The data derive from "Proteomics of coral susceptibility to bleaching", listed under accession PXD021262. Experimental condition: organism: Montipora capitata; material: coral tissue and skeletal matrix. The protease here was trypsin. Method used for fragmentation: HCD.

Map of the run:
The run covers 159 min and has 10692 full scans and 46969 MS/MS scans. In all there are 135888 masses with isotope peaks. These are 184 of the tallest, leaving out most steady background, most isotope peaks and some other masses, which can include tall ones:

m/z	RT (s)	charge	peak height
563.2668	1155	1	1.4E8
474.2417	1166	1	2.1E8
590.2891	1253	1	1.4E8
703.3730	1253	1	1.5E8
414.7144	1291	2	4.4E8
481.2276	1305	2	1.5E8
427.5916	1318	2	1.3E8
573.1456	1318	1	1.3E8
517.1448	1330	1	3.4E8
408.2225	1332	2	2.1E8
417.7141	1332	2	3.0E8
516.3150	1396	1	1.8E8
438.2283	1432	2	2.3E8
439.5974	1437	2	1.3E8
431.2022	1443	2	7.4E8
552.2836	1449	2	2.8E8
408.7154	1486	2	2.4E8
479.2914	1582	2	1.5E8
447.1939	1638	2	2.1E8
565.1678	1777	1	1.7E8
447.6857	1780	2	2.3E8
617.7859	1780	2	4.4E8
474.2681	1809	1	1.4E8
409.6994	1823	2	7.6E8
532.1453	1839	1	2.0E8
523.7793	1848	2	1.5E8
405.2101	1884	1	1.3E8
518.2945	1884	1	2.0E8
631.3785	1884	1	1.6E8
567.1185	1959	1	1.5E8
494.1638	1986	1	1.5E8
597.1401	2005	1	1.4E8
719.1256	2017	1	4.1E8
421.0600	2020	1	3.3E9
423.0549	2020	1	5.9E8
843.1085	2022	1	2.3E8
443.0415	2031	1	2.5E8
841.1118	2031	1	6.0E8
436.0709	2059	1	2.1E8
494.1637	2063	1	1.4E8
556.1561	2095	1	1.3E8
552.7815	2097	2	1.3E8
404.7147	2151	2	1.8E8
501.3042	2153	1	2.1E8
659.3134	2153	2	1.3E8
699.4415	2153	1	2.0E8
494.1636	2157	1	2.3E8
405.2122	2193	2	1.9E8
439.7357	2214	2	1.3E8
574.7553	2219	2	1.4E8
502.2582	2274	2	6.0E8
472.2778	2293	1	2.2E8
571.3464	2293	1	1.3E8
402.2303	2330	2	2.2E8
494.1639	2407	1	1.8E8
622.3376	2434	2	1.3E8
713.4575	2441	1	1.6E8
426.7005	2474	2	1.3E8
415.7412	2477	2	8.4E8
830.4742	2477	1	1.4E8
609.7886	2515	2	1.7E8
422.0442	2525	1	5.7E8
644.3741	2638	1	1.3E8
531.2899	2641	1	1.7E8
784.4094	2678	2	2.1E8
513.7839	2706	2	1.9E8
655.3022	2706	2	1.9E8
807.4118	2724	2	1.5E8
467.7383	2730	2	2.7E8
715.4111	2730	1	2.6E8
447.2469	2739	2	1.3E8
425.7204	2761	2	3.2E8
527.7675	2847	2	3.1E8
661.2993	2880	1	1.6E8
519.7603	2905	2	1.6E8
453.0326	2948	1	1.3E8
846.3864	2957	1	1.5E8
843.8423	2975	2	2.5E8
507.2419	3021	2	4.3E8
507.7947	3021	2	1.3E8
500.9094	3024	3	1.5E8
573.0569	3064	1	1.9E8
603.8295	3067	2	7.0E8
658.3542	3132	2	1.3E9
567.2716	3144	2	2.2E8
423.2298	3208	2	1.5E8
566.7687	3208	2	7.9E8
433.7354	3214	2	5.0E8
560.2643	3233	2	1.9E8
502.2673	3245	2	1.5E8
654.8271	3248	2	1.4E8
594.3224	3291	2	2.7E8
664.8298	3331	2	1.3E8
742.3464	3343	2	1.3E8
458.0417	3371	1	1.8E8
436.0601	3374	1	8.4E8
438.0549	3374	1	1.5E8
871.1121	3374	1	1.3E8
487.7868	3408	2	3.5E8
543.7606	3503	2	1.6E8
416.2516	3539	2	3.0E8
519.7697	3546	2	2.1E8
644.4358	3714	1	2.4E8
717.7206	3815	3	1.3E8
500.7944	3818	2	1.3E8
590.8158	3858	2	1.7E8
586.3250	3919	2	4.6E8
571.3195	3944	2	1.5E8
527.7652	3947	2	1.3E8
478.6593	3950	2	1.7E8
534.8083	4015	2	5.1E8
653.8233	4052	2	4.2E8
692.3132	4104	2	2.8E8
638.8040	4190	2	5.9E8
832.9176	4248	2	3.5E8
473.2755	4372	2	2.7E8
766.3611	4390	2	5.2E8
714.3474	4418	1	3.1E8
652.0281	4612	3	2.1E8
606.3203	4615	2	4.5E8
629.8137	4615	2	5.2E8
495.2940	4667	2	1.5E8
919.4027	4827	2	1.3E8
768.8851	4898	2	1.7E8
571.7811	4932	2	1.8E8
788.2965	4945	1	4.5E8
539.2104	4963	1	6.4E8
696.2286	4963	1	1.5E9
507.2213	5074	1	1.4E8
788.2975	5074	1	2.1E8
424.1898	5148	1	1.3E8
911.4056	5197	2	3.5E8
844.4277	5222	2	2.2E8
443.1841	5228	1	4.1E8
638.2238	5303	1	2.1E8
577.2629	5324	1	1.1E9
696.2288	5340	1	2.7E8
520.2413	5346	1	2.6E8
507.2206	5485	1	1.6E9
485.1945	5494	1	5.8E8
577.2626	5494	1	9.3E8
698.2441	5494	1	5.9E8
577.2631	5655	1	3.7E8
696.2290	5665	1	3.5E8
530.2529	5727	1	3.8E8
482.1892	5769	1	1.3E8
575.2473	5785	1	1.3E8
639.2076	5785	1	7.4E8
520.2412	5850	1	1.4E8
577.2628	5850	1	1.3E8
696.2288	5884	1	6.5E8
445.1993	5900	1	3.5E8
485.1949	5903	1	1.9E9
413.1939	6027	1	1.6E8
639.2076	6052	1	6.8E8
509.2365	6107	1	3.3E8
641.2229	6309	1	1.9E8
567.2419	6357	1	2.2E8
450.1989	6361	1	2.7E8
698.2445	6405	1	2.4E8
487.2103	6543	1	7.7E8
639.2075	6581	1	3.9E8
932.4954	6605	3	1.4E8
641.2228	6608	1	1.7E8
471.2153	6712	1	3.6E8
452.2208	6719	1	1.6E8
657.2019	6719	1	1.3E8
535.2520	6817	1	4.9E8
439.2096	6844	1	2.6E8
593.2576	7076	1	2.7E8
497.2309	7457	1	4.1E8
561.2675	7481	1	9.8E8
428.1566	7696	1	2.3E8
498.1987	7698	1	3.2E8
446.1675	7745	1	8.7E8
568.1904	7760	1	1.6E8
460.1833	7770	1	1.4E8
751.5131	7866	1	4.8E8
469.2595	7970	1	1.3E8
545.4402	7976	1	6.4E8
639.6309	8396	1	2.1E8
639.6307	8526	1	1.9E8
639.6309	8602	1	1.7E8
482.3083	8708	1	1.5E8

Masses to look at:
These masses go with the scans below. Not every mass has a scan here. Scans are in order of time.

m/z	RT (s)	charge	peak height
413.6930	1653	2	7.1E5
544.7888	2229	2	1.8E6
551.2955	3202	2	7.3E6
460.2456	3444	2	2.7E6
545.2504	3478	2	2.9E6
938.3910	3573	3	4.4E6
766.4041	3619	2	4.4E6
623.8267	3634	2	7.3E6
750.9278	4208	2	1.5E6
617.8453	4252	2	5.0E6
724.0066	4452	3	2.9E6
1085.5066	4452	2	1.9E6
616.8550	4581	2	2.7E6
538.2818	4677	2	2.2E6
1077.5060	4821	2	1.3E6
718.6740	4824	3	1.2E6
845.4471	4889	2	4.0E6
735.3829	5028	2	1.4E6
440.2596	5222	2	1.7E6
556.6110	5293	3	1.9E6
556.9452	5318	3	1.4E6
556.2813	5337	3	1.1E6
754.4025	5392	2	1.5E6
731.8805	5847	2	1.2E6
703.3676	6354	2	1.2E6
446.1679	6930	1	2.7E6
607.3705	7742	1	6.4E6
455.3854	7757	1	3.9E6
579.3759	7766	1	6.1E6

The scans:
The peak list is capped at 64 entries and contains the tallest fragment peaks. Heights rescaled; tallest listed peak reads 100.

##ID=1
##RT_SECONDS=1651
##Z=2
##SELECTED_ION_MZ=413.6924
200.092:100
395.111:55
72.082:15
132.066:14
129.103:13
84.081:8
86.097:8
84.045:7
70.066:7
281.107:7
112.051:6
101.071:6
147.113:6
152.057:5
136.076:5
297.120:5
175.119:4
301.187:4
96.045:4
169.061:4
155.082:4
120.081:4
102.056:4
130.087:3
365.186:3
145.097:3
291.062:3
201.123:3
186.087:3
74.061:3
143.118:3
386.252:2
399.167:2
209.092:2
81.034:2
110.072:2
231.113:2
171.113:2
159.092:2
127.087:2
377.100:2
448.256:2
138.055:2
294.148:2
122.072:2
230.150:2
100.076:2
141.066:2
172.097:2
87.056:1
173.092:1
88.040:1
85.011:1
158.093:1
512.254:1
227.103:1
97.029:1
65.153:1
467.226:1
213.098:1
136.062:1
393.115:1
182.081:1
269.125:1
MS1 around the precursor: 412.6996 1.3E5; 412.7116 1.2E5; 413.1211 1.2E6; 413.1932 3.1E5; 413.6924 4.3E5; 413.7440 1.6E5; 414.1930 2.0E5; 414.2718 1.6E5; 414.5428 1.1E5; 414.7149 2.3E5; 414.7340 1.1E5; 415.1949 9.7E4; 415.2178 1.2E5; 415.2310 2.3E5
Best hit: EGQFAM[+15.9949]K [80%]
Matched peaks:
ion	m/z
y1	147.113
y2	294.148
y3	365.186
y4	512.254
y1-H2O	129.103
y1-NH3	130.087
y2-CH4SO	230.150
y3-CH4SO	301.187
y4-CH4SO	448.256
b2-H2O	169.061
b3-H2O	297.120
a1	102.056
E-H2O immonium	84.045
K-NH3 immonium	84.081
Q immonium	101.071
F immonium	120.081

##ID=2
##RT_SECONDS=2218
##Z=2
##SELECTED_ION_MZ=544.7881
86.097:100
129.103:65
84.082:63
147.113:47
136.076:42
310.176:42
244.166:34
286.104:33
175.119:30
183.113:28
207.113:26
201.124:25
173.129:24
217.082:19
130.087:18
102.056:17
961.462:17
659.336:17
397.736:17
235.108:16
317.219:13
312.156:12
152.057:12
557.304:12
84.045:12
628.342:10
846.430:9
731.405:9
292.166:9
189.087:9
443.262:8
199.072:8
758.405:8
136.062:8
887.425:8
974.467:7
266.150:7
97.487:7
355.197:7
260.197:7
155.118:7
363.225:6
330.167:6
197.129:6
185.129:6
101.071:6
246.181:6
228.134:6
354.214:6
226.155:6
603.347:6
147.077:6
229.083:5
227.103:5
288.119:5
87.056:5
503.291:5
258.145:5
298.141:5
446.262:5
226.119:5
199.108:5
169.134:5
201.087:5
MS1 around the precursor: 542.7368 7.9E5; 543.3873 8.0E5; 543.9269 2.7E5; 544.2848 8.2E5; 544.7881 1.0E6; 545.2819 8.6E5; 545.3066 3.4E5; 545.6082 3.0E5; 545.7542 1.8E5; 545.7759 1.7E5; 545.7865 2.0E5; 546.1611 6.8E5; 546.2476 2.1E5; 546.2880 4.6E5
Best hit: LSEVSEAQPK via the M+1 peak [99%]
Matched peaks:
ion	m/z
y1	147.113
y2	244.166
y4	443.262
y6	659.336
y7	758.405
b2	201.124
b3	330.167
y1-H2O	129.103
y1-NH3	130.087
y2-H2O	226.155
y3-H2O	354.214
y3-NH3	355.197
b2-H2O	183.113
b3-H2O	312.156
a2	173.129
internal SEA	288.119
E-H2O immonium	84.045
K-NH3 immonium	84.082
L/I immonium	86.097
Q immonium	101.071
E immonium	102.056

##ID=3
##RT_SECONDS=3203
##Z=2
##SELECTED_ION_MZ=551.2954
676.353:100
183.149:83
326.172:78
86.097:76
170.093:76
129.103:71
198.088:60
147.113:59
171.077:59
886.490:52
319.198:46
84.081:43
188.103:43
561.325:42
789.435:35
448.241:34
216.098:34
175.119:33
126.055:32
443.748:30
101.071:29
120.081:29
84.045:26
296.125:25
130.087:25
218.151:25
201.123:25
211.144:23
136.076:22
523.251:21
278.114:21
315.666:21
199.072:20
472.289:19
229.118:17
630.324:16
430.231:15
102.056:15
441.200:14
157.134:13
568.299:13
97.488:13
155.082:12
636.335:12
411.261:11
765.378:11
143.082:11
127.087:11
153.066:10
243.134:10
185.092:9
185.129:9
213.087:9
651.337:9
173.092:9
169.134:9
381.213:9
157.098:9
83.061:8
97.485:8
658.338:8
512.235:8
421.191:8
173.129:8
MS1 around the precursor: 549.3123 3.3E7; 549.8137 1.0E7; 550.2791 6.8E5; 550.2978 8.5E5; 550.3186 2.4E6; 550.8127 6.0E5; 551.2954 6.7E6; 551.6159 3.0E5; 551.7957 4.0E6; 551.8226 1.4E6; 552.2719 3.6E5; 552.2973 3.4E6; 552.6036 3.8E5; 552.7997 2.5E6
Best hit: QSPIDIETAK [99%]
Matched peaks:
ion	m/z
y1	147.113
y2	218.151
y3	319.198
y4	448.241
y5	561.325
y6	676.353
y7	789.435
y8	886.490
y8²⁺	443.748
b2	216.098
y1-H2O	129.103
y1-NH3	130.087
y2-NH3	201.123
y4-H2O	430.231
y6-H2O	658.338
b2-H2O	198.088
b2-NH3	199.072
b3-NH3	296.125
b5-H2O	523.251
b6-H2O	636.335
b7-H2O	765.378
a1	101.071
a2	188.103
internal TA-H2O	155.082
internal SP-CO	157.098
internal TA	173.092
internal PI-CO	183.149
internal SP	185.092
internal PI	211.144
internal ID	229.118
internal IE	243.134
internal PID	326.172
internal PIDIE	568.299
E-H2O immonium	84.045
K-NH3 immonium	84.081
L/I immonium	86.097
E immonium	102.056

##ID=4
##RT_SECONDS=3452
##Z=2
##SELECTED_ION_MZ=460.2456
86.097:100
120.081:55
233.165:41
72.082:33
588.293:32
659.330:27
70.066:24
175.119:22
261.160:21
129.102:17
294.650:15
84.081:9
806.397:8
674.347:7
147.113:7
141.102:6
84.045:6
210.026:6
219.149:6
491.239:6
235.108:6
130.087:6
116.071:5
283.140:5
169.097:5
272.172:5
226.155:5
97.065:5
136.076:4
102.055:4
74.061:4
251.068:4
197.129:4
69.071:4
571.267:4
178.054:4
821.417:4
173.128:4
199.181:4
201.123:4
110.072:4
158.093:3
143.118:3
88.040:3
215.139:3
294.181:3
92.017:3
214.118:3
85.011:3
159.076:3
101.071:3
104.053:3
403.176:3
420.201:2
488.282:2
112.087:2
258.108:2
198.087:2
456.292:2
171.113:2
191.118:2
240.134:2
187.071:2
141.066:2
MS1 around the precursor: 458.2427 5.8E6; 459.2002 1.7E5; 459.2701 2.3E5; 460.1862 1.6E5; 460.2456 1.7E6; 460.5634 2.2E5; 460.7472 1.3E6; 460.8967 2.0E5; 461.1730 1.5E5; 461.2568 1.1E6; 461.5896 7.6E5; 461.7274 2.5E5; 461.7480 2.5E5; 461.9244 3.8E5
Best hit: IFAPANMR [99%]
Matched peaks:
ion	m/z
y1	175.119
y3	420.201
y4	491.239
y5	588.293
y5²⁺	294.650
y6	659.330
y7	806.397
b2	261.160
y1-NH3	158.093
y3-NH3	403.176
y5-NH3	571.267
a2	233.165
internal AP-CO	141.102
internal AP	169.097
internal APA	240.134
internal PAN	283.140
P immonium	70.066
L/I immonium	86.097
M immonium	104.053
R-NH3 immonium	112.087
F immonium	120.081

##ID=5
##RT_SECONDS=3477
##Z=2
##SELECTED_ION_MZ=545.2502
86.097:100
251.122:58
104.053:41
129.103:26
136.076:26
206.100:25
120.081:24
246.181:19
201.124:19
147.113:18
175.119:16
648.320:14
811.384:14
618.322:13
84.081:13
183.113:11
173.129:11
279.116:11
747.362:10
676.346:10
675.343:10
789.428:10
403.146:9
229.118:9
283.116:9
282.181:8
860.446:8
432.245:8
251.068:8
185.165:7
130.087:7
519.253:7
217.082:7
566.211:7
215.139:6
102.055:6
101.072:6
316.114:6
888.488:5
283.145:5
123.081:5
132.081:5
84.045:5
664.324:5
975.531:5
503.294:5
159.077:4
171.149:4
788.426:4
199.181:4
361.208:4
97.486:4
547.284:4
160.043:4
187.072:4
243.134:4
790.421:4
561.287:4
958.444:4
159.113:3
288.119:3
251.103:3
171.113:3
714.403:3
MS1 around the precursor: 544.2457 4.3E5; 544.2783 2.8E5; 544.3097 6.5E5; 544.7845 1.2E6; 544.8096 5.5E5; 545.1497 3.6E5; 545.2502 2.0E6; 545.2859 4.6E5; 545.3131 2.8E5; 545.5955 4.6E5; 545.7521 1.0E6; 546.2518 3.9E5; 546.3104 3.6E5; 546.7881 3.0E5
Best hit: MFYSEADVK [99%]
Matched peaks:
ion	m/z
y1	147.113
y2	246.181
y3	361.208
y4	432.245
y5	561.287
y6	648.320
y7	811.384
y8	958.444
b2	279.116
y1-H2O	129.103
y1-NH3	130.087
a2	251.122
internal SEA	288.119
internal EAD	316.114
internal SEAD	403.146
E-H2O immonium	84.045
K-NH3 immonium	84.081
E immonium	102.055
M immonium	104.053
F immonium	120.081
Y immonium	136.076

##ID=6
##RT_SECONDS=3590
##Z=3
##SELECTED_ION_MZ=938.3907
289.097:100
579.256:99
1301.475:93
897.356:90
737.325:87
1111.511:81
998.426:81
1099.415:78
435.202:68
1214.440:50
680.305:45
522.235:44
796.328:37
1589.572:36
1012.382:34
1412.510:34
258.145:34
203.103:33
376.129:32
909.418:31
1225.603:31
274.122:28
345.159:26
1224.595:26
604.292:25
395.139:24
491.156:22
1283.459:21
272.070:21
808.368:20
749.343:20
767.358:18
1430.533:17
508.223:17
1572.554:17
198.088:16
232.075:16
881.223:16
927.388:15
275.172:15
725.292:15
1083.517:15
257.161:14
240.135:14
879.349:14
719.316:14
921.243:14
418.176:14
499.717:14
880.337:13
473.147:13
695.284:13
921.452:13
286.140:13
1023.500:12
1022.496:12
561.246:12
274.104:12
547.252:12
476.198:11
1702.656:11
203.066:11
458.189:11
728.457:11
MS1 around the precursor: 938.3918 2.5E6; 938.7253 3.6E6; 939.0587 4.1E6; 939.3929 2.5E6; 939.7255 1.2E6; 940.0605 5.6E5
Best hit: TTTGDKYC[+57.0215]ALIC[+57.0215]QSDSDC[+57.0215]GTGSC[+57.0215]QK [99%]
Matched peaks:
ion	m/z
y2	275.172
y3	435.202
y4	522.235
y5	579.256
y6	680.305
y7	737.325
y8	897.356
y9	1012.382
y10	1099.415
y11	1214.440
y12	1301.475
y14	1589.572
y15	1702.656
b2	203.103
b5	476.198
b6	604.292
b7	767.358
b8	927.388
b9	998.426
b9²⁺	499.717
b10	1111.511
b11	1224.595
y2-H2O	257.161
y2-NH3	258.145
y3-NH3	418.176
y5-H2O	561.246
y7-H2O	719.316
y8-H2O	879.349
y8-NH3	880.337
y12-H2O	1283.459
y13-NH3	1412.510
b3-H2O	286.140
b5-H2O	458.189
b7-H2O	749.343
b10-H2O²⁺	547.252
a10	1083.517
internal SD	203.066
internal C[+57.0215]A	232.075
internal TGD	274.104
internal IC[+57.0215]	274.122
internal C[+57.0215]Q	289.097
internal C[+57.0215]AL	345.159
internal C[+57.0215]QS	376.129
internal YC[+57.0215]A	395.139
internal C[+57.0215]QSD	491.156
internal YC[+57.0215]AL	508.223
b11 13C	1225.603

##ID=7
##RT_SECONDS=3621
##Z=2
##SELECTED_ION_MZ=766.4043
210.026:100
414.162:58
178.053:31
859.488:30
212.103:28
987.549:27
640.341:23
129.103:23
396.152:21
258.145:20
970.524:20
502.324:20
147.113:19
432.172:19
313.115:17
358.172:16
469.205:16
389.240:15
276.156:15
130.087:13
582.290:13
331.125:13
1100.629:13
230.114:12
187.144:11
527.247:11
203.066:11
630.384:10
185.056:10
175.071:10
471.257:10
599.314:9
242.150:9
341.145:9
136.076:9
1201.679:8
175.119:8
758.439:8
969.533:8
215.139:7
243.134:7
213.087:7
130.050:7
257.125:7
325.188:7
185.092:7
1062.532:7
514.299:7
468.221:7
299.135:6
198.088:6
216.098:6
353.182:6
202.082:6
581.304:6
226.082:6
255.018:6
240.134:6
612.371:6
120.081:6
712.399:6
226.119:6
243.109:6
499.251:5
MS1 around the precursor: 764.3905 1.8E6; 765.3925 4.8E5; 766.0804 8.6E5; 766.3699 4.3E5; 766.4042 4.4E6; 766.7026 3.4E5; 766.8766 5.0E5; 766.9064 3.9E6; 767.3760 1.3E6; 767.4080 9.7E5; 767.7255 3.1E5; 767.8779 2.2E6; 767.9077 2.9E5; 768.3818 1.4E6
Best hit: DSQTIQTQQLLEK [99%]
Matched peaks:
ion	m/z
y1	147.113
y2	276.156
y3	389.240
y4	502.324
y5	630.384
y6	758.439
y7	859.488
y8	987.549
y9	1100.629
y10	1201.679
b2	203.066
b3	331.125
b4	432.172
y1-H2O	129.103
y1-NH3	130.087
y2-H2O	258.145
y5-H2O	612.371
y8-H2O	969.533
y8-NH3	970.524
b2-H2O	185.056
b3-H2O	313.115
b4-H2O	414.162
b5-H2O	527.247
a2	175.071
internal TI-CO	187.144
internal SQ-H2O	198.088
internal QT-H2O	212.103
internal TI	215.139
internal SQ	216.098
internal QT	230.114
internal IQ	242.150
internal LE	243.134
internal QQ	257.125
internal QTQ	358.172
internal QTIQ	471.257

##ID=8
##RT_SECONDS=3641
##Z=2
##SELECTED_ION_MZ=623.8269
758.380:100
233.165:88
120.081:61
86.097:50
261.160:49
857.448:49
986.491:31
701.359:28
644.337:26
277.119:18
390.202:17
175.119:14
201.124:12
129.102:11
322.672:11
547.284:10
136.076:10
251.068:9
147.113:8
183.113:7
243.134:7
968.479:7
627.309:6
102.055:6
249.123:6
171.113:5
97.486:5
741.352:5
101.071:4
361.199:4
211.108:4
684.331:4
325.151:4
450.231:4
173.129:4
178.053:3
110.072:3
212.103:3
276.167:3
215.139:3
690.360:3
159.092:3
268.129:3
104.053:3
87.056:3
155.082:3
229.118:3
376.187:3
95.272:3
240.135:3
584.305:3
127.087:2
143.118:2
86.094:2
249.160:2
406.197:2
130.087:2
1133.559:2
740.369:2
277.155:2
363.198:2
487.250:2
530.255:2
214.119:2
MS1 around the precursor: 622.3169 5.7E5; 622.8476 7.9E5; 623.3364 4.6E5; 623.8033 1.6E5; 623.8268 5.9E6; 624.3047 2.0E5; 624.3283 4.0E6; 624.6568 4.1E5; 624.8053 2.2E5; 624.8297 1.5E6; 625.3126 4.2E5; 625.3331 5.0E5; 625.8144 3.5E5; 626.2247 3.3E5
Best hit: LFEVGGPPSSTR [99%]
Matched peaks:
ion	m/z
y1	175.119
y2	276.167
y3	363.198
y4	450.231
y5	547.284
y6	644.337
y6²⁺	322.672
y7	701.359
y8	758.380
y9	857.448
y10	986.491
y11	1133.559
b2	261.160
b3	390.202
y5-NH3	530.255
y6-NH3	627.309
y7-NH3	684.331
y8-H2O	740.369
y8-NH3	741.352
y10-H2O	968.479
a2	233.165
internal GP-CO	127.087
internal GP	155.082
internal EV-CO	201.124
internal EV-H2O	211.108
internal GGP	212.103
internal VGG	214.119
internal EV	229.118
internal FE-CO	249.123
internal FE	277.119
internal FEV	376.187
L/I immonium	86.097
E immonium	102.055
F immonium	120.081

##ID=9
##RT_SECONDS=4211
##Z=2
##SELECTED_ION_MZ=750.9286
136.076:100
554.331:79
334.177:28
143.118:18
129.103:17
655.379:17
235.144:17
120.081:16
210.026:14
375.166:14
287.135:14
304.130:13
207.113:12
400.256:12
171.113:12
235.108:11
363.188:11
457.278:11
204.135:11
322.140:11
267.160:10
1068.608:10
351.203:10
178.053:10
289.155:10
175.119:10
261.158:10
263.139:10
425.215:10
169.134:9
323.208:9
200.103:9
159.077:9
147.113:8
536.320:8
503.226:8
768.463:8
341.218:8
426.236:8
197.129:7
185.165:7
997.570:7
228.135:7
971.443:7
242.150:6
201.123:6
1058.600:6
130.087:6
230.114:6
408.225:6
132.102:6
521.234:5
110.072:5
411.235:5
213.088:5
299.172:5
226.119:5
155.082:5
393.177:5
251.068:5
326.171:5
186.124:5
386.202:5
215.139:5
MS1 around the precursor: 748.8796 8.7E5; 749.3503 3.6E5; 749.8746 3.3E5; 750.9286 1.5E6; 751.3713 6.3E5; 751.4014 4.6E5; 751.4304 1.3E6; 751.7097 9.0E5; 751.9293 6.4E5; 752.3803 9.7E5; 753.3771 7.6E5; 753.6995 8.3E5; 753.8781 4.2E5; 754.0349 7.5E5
Best hit: GIYVATQLTPGPVGK [99%]
Matched peaks:
ion	m/z
y1	147.113
y2	204.135
y4	400.256
y5	457.278
y6	554.331
y7	655.379
y8	768.463
y10	997.570
y11	1068.608
b2	171.113
b3	334.177
y1-H2O	129.103
y1-NH3	130.087
y2-H2O	186.124
a2	143.118
internal PG	155.082
internal PV-CO	169.134
internal PV	197.129
internal LT	215.139
internal TQ	230.114
internal YV-CO	235.144
internal QL	242.150
internal YV	263.139
internal PGPV	351.203
internal PGPVG	408.225
Y immonium	136.076

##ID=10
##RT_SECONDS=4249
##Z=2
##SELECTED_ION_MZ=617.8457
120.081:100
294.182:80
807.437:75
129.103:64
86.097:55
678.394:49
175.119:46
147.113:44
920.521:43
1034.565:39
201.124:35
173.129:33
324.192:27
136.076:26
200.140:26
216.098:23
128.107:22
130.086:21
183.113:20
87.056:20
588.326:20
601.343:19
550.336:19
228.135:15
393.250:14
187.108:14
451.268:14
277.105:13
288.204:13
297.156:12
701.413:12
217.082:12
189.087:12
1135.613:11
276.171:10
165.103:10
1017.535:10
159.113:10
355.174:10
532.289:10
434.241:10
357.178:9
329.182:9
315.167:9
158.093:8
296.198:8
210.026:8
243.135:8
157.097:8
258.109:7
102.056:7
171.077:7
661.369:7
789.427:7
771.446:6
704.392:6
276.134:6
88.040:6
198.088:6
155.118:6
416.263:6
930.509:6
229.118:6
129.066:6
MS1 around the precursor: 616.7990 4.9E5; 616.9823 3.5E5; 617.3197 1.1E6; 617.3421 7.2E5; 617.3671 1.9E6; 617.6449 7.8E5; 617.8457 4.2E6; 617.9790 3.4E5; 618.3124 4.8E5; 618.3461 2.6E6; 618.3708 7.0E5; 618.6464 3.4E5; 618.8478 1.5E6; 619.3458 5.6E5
Best hit: VTNLEQVYLR [99%]
Matched peaks:
ion	m/z
y1	175.119
y2	288.204
y3	451.268
y4	550.336
y5	678.394
y6	807.437
y7	920.521
y8	1034.565
y9	1135.613
b2	201.124
b3	315.167
y1-NH3	158.093
y3-NH3	434.241
y5-NH3	661.369
y6-H2O	789.427
y8-NH3	1017.535
b2-H2O	183.113
b3-H2O	297.156
a2	173.129
internal TN-H2O	198.088
internal NL-CO	200.140
internal TN	216.098
internal NL	228.135
internal LE	243.135
internal EQ	258.109
internal TNL	329.182
internal NLE	357.178
L/I immonium	86.097
N immonium	87.056
E immonium	102.056
Y immonium	136.076

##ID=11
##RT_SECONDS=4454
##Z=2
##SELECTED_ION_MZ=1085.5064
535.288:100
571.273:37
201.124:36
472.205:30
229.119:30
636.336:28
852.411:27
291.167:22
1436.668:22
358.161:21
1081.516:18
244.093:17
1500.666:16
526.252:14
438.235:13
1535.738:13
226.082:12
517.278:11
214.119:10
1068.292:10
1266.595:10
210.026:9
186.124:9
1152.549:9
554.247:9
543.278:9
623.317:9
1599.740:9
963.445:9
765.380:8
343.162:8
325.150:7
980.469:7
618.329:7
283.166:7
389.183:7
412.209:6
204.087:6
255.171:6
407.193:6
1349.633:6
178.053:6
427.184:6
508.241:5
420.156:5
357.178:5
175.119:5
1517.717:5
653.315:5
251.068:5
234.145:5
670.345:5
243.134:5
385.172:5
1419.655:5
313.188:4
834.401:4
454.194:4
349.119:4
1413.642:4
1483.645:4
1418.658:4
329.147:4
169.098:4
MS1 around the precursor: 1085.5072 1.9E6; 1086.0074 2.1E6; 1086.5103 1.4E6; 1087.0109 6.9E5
Best hit: DLENVVSM[+15.9949]NATQSETPFGSK [99%]
Matched peaks:
ion	m/z
y2	234.145
y3	291.167
y4	438.235
y5	535.288
y6	636.336
y7	765.380
y8	852.411
y9	980.469
y10	1081.516
y11	1152.549
y12	1266.595
y13	1413.642
y14	1500.666
y15	1599.740
b2	229.119
b3	358.161
b4	472.205
b5	571.273
b6	670.345
y5-H2O	517.278
y6-H2O	618.329
y8-H2O	834.401
y9-NH3	963.445
y13-CH4SO	1349.633
y14-CH4SO	1436.668
y14-NH3	1483.645
y15-CH4SO	1535.738
b4-H2O	454.194
b5-NH3	554.247
b6-NH3	653.315
a2	201.124
a5	543.278
internal NV-CO	186.124
internal NV	214.119
internal EN-H2O	226.082
internal LE	243.134
internal EN	244.093
internal NVV	313.188
internal ENV-H2O	325.150
internal ENV	343.162
internal SM[+15.9949]N	349.119
internal LEN	357.178
internal PFGS	389.183
internal SM[+15.9949]NA	420.156

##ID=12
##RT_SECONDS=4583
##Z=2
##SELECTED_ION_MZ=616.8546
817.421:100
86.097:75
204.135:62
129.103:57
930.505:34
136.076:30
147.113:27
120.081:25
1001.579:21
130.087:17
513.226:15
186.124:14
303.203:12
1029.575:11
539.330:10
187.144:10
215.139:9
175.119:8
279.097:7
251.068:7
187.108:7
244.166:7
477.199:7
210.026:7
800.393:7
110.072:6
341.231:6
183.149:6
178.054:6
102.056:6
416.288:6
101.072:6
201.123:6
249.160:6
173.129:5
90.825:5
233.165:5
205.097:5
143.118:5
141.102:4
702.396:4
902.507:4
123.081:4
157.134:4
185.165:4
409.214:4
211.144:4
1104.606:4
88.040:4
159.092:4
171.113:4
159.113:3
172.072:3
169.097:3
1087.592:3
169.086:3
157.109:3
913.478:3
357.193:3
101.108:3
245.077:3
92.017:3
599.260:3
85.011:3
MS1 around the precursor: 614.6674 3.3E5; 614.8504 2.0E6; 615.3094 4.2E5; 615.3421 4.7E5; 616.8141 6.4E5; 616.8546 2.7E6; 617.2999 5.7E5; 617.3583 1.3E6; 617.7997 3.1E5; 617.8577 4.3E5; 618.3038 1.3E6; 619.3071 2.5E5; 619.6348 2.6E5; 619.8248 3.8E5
Best hit: RLAPTYDLVGK [99%]
Matched peaks:
ion	m/z
y1	147.113
y2	204.135
y3	303.203
y4	416.288
b3	341.231
b5	539.330
b6	702.396
b7	817.421
b7²⁺	409.214
b8	930.505
b9	1029.575
y1-H2O	129.103
y1-NH3	130.087
y2-H2O	186.124
y2-NH3	187.108
b7-NH3	800.393
b8-NH3	913.478
a8	902.507
a9	1001.579
internal AP-CO	141.102
internal AP	169.097
internal YD	279.097
internal PTYD	477.199
L/I immonium	86.097
D immonium	88.040
K immonium	101.108
Y immonium	136.076

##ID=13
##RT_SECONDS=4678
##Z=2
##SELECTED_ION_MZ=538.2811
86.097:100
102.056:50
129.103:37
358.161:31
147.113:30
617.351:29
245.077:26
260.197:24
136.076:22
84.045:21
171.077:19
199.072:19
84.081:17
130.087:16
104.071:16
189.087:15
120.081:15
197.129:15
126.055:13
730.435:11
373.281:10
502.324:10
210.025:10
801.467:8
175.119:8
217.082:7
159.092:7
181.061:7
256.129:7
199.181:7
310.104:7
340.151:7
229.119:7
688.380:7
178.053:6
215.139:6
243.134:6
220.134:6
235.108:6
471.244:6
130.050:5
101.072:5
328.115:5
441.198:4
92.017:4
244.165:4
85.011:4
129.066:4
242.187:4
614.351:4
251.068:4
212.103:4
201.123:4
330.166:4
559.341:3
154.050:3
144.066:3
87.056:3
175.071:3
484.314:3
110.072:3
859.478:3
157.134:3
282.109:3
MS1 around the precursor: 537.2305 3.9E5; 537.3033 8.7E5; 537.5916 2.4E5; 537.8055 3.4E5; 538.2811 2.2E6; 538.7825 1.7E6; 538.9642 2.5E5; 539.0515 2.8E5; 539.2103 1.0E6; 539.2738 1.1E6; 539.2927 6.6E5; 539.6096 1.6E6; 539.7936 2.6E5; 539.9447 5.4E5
Best hit: ESEIDELLK [99%]
Matched peaks:
ion	m/z
y1	147.113
y2	260.197
y3	373.281
y4	502.324
y5	617.351
y6	730.435
y7	859.478
b2	217.082
y1-H2O	129.103
y1-NH3	130.087
y2-H2O	242.187
y4-H2O	484.314
b2-H2O	199.072
b3-H2O	328.115
b4-H2O	441.198
a1	102.056
a2	189.087
internal ID-CO	201.123
internal EI-CO	215.139
internal ID	229.119
internal EI	243.134
internal DE	245.077
internal SEI	330.166
internal EID-H2O	340.151
internal EID	358.161
internal IDEL	471.244
E-H2O immonium	84.045
K-NH3 immonium	84.081
L/I immonium	86.097

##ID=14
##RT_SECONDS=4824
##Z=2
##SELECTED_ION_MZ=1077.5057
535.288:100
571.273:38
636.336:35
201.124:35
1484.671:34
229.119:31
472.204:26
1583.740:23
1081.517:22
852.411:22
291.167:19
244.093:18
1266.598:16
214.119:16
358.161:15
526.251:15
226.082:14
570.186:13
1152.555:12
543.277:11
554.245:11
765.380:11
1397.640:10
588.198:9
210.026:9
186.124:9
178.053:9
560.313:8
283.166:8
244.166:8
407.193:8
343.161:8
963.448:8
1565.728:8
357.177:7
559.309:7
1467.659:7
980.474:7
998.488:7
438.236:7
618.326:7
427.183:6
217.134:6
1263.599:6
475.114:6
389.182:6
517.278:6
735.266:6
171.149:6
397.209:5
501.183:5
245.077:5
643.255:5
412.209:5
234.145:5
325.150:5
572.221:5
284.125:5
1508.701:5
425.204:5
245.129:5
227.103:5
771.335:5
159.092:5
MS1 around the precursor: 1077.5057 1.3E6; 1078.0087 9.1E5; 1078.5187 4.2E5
Relative to scan 11, this peptide measures about 16.00 Da lighter. Shared peaks include scan 11's y5, y6, y7, y8, y9, y10, y11 and y12. Moved by the same mass: scan 11's y13 to 1397.640, y14 to 1484.671, y15 to 1583.740.
Best hit: DLENVVSMNATQSETPFGSK [99%]
Matched peaks:
ion	m/z
y2	234.145
y3	291.167
y4	438.236
y5	535.288
y6	636.336
y7	765.380
y8	852.411
y9	980.474
y10	1081.517
y11	1152.555
y12	1266.598
y13	1397.640
y14	1484.671
y15	1583.740
y18²⁺	963.448
b2	229.119
b3	358.161
b4	472.204
b5	571.273
y5-H2O	517.278
y6-H2O	618.326
y15-H2O	1565.728
b5-NH3	554.245
a2	201.124
a5	543.277
internal NV-CO	186.124
internal NV	214.119
internal PF-CO	217.134
internal EN-H2O	226.082
internal EN	244.093
internal PF	245.129
internal ENV-H2O	325.150
internal ENV	343.161
internal LEN	357.177
internal PFGS	389.182

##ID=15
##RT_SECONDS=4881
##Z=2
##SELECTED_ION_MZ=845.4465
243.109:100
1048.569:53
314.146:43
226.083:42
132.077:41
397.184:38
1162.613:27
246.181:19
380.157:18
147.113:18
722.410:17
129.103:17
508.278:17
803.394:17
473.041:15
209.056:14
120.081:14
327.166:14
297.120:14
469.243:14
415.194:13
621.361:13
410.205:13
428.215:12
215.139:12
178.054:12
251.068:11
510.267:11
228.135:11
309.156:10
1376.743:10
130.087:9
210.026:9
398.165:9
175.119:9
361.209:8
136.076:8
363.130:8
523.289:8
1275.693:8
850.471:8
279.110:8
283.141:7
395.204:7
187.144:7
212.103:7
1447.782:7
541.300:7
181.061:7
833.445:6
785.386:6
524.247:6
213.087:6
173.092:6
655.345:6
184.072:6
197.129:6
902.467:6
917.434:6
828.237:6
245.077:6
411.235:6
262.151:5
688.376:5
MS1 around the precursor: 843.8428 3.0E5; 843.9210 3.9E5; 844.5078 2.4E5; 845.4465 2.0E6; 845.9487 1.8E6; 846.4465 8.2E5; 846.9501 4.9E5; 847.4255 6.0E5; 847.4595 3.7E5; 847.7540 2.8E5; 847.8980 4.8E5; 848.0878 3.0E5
Best hit: NQATINPTQTLFDVK [99%]
Matched peaks:
ion	m/z
y1	147.113
y2	246.181
y3	361.209
y4	508.278
y5	621.361
y6	722.410
y7	850.471
y9	1048.569
y10	1162.613
y11	1275.693
y12	1376.743
y13	1447.782
b2	243.109
b3	314.146
b4	415.194
y1-H2O	129.103
y1-NH3	130.087
y7-NH3	833.445
b2-NH3	226.083
b3-NH3	297.120
b4-H2O	397.184
b4-NH3	398.165
b5-H2O	510.267
internal AT	173.092
internal TI-CO	187.144
internal TI-H2O	197.129
internal NP	212.103
internal TI	215.139
internal IN	228.135
internal PTQ-H2O	309.156
internal PTQ	327.166
internal PTQT	428.215
internal PTQTL	541.300
F immonium	120.081

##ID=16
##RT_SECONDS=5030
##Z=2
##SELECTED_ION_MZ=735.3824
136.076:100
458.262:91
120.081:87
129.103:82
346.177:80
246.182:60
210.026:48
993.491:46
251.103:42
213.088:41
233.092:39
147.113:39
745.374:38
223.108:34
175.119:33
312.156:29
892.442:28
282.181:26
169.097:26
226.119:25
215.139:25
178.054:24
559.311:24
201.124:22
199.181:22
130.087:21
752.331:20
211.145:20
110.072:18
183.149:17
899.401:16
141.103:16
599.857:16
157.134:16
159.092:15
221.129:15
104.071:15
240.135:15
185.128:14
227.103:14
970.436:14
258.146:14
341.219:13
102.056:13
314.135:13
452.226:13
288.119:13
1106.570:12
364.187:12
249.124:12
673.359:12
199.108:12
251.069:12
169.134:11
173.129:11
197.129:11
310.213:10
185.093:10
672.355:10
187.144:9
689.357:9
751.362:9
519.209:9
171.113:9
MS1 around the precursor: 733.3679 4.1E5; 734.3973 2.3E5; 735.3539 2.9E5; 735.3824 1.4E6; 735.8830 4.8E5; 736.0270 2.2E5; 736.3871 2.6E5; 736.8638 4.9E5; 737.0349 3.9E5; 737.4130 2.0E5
Best hit: YSLLTFGETPN[+0.9840]VK [99%]
Matched peaks:
ion	m/z
y1	147.113
y2	246.182
y4	458.262
y5	559.311
y7	745.374
y8	892.442
y9	993.491
y10	1106.570
b2	251.103
b3	364.187
y1-H2O	129.103
y1-NH3	130.087
b2-H2O	233.092
b3-H2O	346.177
a2	223.108
internal TP-CO	171.113
internal SL-CO	173.129
internal PN[+0.9840]-CO	185.093
internal LT-CO	187.144
internal LT-H2O	197.129
internal TP	199.108
internal SL	201.124
internal PN[+0.9840]	213.088
internal LT	215.139
internal TF-CO	221.129
internal TF	249.124
internal GET	288.119
internal PN[+0.9840]V	312.156
internal TPN[+0.9840]	314.135
E immonium	102.056
F immonium	120.081
Y immonium	136.076

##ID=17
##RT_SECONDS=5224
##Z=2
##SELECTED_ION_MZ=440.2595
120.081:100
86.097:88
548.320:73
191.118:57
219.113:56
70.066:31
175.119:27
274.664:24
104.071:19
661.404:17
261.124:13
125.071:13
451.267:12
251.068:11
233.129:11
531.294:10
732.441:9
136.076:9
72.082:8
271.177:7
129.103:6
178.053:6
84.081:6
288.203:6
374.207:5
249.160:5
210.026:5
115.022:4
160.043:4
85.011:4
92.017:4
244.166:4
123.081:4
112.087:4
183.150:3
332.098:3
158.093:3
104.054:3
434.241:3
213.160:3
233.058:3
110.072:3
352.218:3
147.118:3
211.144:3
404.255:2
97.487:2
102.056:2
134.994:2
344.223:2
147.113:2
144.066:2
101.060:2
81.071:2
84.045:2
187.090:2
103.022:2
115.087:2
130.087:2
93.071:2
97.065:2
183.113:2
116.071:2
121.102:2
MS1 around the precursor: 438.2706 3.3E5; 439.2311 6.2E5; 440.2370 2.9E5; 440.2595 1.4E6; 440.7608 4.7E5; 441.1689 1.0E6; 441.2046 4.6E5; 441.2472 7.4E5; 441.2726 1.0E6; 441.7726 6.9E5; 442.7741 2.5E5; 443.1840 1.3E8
Best hit: FALPYIR [45%]; FALPYLR [45%]
Matched peaks (top candidate):
ion	m/z
y1	175.119
y2	288.203
y3	451.267
y4	548.320
y4²⁺	274.664
y5	661.404
y6	732.441
b2	219.113
y1-NH3	158.093
y2-NH3	271.177
y3-NH3	434.241
y4-NH3	531.294
a2	191.118
internal LP-CO	183.150
internal LP	211.144
internal PY-CO	233.129
internal PY	261.124
internal LPY	374.207
P immonium	70.066
L/I immonium	86.097
R-NH3 immonium	112.087
F immonium	120.081
Y immonium	136.076

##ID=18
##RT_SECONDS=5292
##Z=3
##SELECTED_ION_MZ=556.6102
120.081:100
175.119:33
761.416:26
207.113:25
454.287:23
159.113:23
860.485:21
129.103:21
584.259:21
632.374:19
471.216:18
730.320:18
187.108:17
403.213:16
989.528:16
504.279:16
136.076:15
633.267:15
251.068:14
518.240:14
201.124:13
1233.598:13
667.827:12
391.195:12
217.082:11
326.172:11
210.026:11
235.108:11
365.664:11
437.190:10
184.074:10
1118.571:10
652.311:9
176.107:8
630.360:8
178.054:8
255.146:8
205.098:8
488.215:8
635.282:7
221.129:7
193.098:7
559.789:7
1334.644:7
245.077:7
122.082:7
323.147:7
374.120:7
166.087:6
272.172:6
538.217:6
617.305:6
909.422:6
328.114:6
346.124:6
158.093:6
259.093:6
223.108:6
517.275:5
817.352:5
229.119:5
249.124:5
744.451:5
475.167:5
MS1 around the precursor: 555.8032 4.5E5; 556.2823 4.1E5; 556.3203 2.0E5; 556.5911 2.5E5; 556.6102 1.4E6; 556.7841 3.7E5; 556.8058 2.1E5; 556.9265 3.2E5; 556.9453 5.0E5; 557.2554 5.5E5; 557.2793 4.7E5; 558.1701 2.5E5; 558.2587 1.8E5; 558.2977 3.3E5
Best hit: VSFTN[+0.9840]EEVEKLTDR [99%]
Matched peaks:
ion	m/z
y1	175.119
y3	391.195
y4	504.279
y5	632.374
y6	761.416
y7	860.485
y8	989.528
y9	1118.571
y9²⁺	559.789
y10	1233.598
y10²⁺	617.305
y11	1334.644
y11²⁺	667.827
b2	187.108
y1-NH3	158.093
a2	159.113
internal EV-CO	201.124
internal SF-CO	207.113
internal TN[+0.9840]	217.082
internal FT-CO	221.129
internal EV	229.119
internal SF	235.108
internal N[+0.9840]E	245.077
internal FT	249.124
internal EE	259.093
internal TN[+0.9840]E-H2O	328.114
internal TN[+0.9840]E	346.124
internal N[+0.9840]EE	374.120
internal TN[+0.9840]EE	475.167
F immonium	120.081

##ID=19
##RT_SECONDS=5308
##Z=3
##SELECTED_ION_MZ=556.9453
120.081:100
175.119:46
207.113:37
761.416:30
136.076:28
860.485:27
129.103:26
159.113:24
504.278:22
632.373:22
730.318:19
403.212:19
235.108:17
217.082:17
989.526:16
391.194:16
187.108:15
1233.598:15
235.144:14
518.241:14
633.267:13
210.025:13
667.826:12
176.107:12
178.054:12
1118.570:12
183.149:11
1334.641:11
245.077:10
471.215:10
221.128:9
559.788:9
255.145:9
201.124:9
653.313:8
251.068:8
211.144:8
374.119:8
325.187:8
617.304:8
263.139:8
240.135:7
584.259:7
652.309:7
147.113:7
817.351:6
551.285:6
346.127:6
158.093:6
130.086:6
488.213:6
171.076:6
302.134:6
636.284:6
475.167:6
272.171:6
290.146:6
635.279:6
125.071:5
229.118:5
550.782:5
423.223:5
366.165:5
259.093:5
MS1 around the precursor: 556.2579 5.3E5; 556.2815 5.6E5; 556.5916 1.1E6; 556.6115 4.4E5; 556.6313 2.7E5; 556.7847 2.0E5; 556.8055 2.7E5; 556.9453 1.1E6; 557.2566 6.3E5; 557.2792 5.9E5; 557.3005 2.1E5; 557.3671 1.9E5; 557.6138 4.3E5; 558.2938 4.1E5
Best hit: VSFTN[+0.9840]EEVEKLTDR via the M+1 peak [90%]
Matched peaks:
ion	m/z
y1	175.119
y2	290.146
y3	391.194
y4	504.278
y5	632.373
y6	761.416
y7	860.485
y8	989.526
y9	1118.570
y9²⁺	559.788
y10	1233.598
y10²⁺	617.304
y11	1334.641
y11²⁺	667.826
b2	187.108
y1-NH3	158.093
y9-H2O²⁺	550.782
a2	159.113
internal EV-CO	201.124
internal SF-CO	207.113
internal TN[+0.9840]	217.082
internal EV	229.118
internal SF	235.108
internal N[+0.9840]E	245.077
internal EE	259.093
internal TN[+0.9840]E	346.127
internal N[+0.9840]EE	374.119
internal TN[+0.9840]EE	475.167
F immonium	120.081
y9-H2O²⁺ 13C	551.285

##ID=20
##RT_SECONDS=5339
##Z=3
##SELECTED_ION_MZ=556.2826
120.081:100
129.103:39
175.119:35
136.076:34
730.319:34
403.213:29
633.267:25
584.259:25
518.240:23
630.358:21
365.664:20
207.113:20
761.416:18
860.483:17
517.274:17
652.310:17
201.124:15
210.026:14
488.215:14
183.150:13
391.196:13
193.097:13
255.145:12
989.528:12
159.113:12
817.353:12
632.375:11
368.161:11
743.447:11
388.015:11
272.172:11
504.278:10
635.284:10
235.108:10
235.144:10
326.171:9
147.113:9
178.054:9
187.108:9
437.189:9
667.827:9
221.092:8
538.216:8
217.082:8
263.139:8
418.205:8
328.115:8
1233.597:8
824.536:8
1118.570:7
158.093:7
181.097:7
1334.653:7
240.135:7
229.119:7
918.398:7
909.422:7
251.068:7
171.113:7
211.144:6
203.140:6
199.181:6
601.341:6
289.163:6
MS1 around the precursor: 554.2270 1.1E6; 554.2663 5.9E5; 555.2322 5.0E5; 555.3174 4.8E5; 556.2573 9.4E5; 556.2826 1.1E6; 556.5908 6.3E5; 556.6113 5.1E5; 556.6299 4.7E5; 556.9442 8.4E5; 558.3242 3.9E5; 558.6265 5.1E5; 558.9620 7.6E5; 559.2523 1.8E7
Relative to scan 18, this peptide measures about 0.98 Da lighter. Recurring here: scan 18's y1, y3, y4, y5, y6, y7, y8 and y9.
Best hit: VSFTNEEVEKLTDR [99%]
Matched peaks:
ion	m/z
y1	175.119
y3	391.196
y4	504.278
y5	632.375
y6	761.416
y7	860.483
y8	989.528
y9	1118.570
b2	187.108
y1-NH3	158.093
a2	159.113
F immonium	120.081

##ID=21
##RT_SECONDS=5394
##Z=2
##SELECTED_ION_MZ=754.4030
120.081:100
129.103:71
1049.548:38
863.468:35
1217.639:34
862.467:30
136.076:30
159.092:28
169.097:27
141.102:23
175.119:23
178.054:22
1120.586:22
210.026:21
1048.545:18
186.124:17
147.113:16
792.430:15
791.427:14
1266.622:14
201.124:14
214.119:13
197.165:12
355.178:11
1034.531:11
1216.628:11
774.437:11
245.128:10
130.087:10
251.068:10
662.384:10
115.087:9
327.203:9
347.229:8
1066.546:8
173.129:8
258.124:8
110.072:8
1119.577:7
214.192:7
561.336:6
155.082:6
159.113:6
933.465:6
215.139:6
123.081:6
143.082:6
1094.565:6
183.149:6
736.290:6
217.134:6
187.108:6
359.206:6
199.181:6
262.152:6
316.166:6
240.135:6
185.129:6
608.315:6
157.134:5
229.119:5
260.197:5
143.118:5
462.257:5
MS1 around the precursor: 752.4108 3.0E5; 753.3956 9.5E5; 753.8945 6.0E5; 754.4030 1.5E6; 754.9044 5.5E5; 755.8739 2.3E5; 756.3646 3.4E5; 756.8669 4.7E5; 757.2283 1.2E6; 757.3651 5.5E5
Best hit: KIAEYEAQIDSLK [90%]
Matched peaks:
ion	m/z
y1	147.113
y2	260.197
y3	347.229
y4	462.257
y7	774.437
y9	1066.546
y11	1266.622
b8	933.465
y1-H2O	129.103
y1-NH3	130.087
a2	214.192
Y immonium	136.076

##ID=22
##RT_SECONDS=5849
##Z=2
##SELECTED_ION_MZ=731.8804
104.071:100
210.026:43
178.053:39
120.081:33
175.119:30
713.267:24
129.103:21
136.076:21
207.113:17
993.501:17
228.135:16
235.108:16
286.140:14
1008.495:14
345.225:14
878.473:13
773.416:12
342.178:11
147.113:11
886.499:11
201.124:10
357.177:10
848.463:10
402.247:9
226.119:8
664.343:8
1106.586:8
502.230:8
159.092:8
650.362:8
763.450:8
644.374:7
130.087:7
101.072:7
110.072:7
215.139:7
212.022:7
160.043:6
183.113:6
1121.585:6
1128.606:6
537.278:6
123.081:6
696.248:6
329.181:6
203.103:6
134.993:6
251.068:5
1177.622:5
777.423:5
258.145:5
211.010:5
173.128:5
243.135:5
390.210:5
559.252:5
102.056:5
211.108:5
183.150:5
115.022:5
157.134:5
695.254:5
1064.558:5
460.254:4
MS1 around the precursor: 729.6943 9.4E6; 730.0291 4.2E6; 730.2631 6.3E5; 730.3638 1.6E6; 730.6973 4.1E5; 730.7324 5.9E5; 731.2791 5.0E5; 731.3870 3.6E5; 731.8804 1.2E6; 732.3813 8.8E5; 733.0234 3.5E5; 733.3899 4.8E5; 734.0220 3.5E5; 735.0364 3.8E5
Best hit: LNNLC[+57.0215]AIFDINR [99%]
Matched peaks:
ion	m/z
y1	175.119
y3	402.247
y5	664.343
y6	777.423
y7	848.463
y8	1008.495
y9	1121.585
b2	228.135
b3	342.178
b2-NH3	211.108
F immonium	120.081

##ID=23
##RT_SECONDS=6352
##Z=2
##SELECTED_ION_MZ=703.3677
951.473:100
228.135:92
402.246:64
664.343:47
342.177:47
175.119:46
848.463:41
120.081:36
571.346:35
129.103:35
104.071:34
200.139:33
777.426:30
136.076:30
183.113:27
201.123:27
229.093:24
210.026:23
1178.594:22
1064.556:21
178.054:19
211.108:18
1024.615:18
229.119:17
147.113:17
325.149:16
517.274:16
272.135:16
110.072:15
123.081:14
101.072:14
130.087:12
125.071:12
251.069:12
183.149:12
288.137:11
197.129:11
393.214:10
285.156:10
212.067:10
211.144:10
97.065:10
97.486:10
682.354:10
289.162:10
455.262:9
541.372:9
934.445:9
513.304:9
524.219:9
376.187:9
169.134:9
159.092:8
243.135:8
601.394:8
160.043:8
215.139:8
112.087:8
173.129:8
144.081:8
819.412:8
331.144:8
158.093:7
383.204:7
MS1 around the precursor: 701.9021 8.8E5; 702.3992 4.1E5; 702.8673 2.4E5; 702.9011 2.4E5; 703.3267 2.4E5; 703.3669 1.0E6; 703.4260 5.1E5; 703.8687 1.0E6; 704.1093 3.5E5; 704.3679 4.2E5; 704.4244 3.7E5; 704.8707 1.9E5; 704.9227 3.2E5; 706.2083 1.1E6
Against scan 22, the neutral mass is about 57.03 Da lighter. Recurring here: scan 22's b2, b3, y1, y3, y5, y6 and y7. Shifted by that mass: that scan's y8 to 951.473, y9 to 1064.556.
Best hit: LNNLCAIFDINR [99%]
Matched peaks:
ion	m/z
y1	175.119
y2	289.162
y3	402.246
y4	517.274
y5	664.343
y6	777.426
y7	848.463
y8	951.473
y9	1064.556
y10	1178.594
b2	228.135
b3	342.177
b4	455.262
y1-NH3	158.093
y2-NH3	272.135
y8-NH3	934.445
b2-NH3	211.108
b3-NH3	325.149
a2	200.139
internal DI-CO	201.123
internal NN	229.093
internal DI	229.119
internal LCA	288.137
internal NLC	331.144
internal IFD	376.187
R-NH3 immonium	112.087
F immonium	120.081

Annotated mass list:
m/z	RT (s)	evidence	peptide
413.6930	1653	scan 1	EGQFAM[+15.9949]K (uncertain)
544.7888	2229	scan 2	LSEVSEAQPK via the M+1 peak
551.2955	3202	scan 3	QSPIDIETAK
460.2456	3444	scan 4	IFAPANMR
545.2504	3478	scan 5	MFYSEADVK
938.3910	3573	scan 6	TTTGDKYC[+57.0215]ALIC[+57.0215]QSDSDC[+57.0215]GTGSC[+57.0215]QK
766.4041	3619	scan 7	DSQTIQTQQLLEK
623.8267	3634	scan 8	LFEVGGPPSSTR
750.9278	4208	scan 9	GIYVATQLTPGPVGK
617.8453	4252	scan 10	VTNLEQVYLR
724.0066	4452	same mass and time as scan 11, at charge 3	DLENVVSM[+15.9949]NATQSETPFGSK
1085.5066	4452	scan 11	DLENVVSM[+15.9949]NATQSETPFGSK
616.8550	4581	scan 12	RLAPTYDLVGK
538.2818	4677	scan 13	ESEIDELLK
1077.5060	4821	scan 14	DLENVVSMNATQSETPFGSK
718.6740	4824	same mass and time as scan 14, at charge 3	DLENVVSMNATQSETPFGSK
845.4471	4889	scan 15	NQATINPTQTLFDVK
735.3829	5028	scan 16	YSLLTFGETPN[+0.9840]VK
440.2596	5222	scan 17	FALPYIR (I or L uncertain)
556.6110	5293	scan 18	VSFTN[+0.9840]EEVEKLTDR
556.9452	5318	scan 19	VSFTN[+0.9840]EEVEKLTDR via the M+1 peak
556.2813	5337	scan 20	VSFTNEEVEKLTDR
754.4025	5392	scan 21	KIAEYEAQIDSLK
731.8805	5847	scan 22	LNNLC[+57.0215]AIFDINR
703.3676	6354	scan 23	LNNLCAIFDINR
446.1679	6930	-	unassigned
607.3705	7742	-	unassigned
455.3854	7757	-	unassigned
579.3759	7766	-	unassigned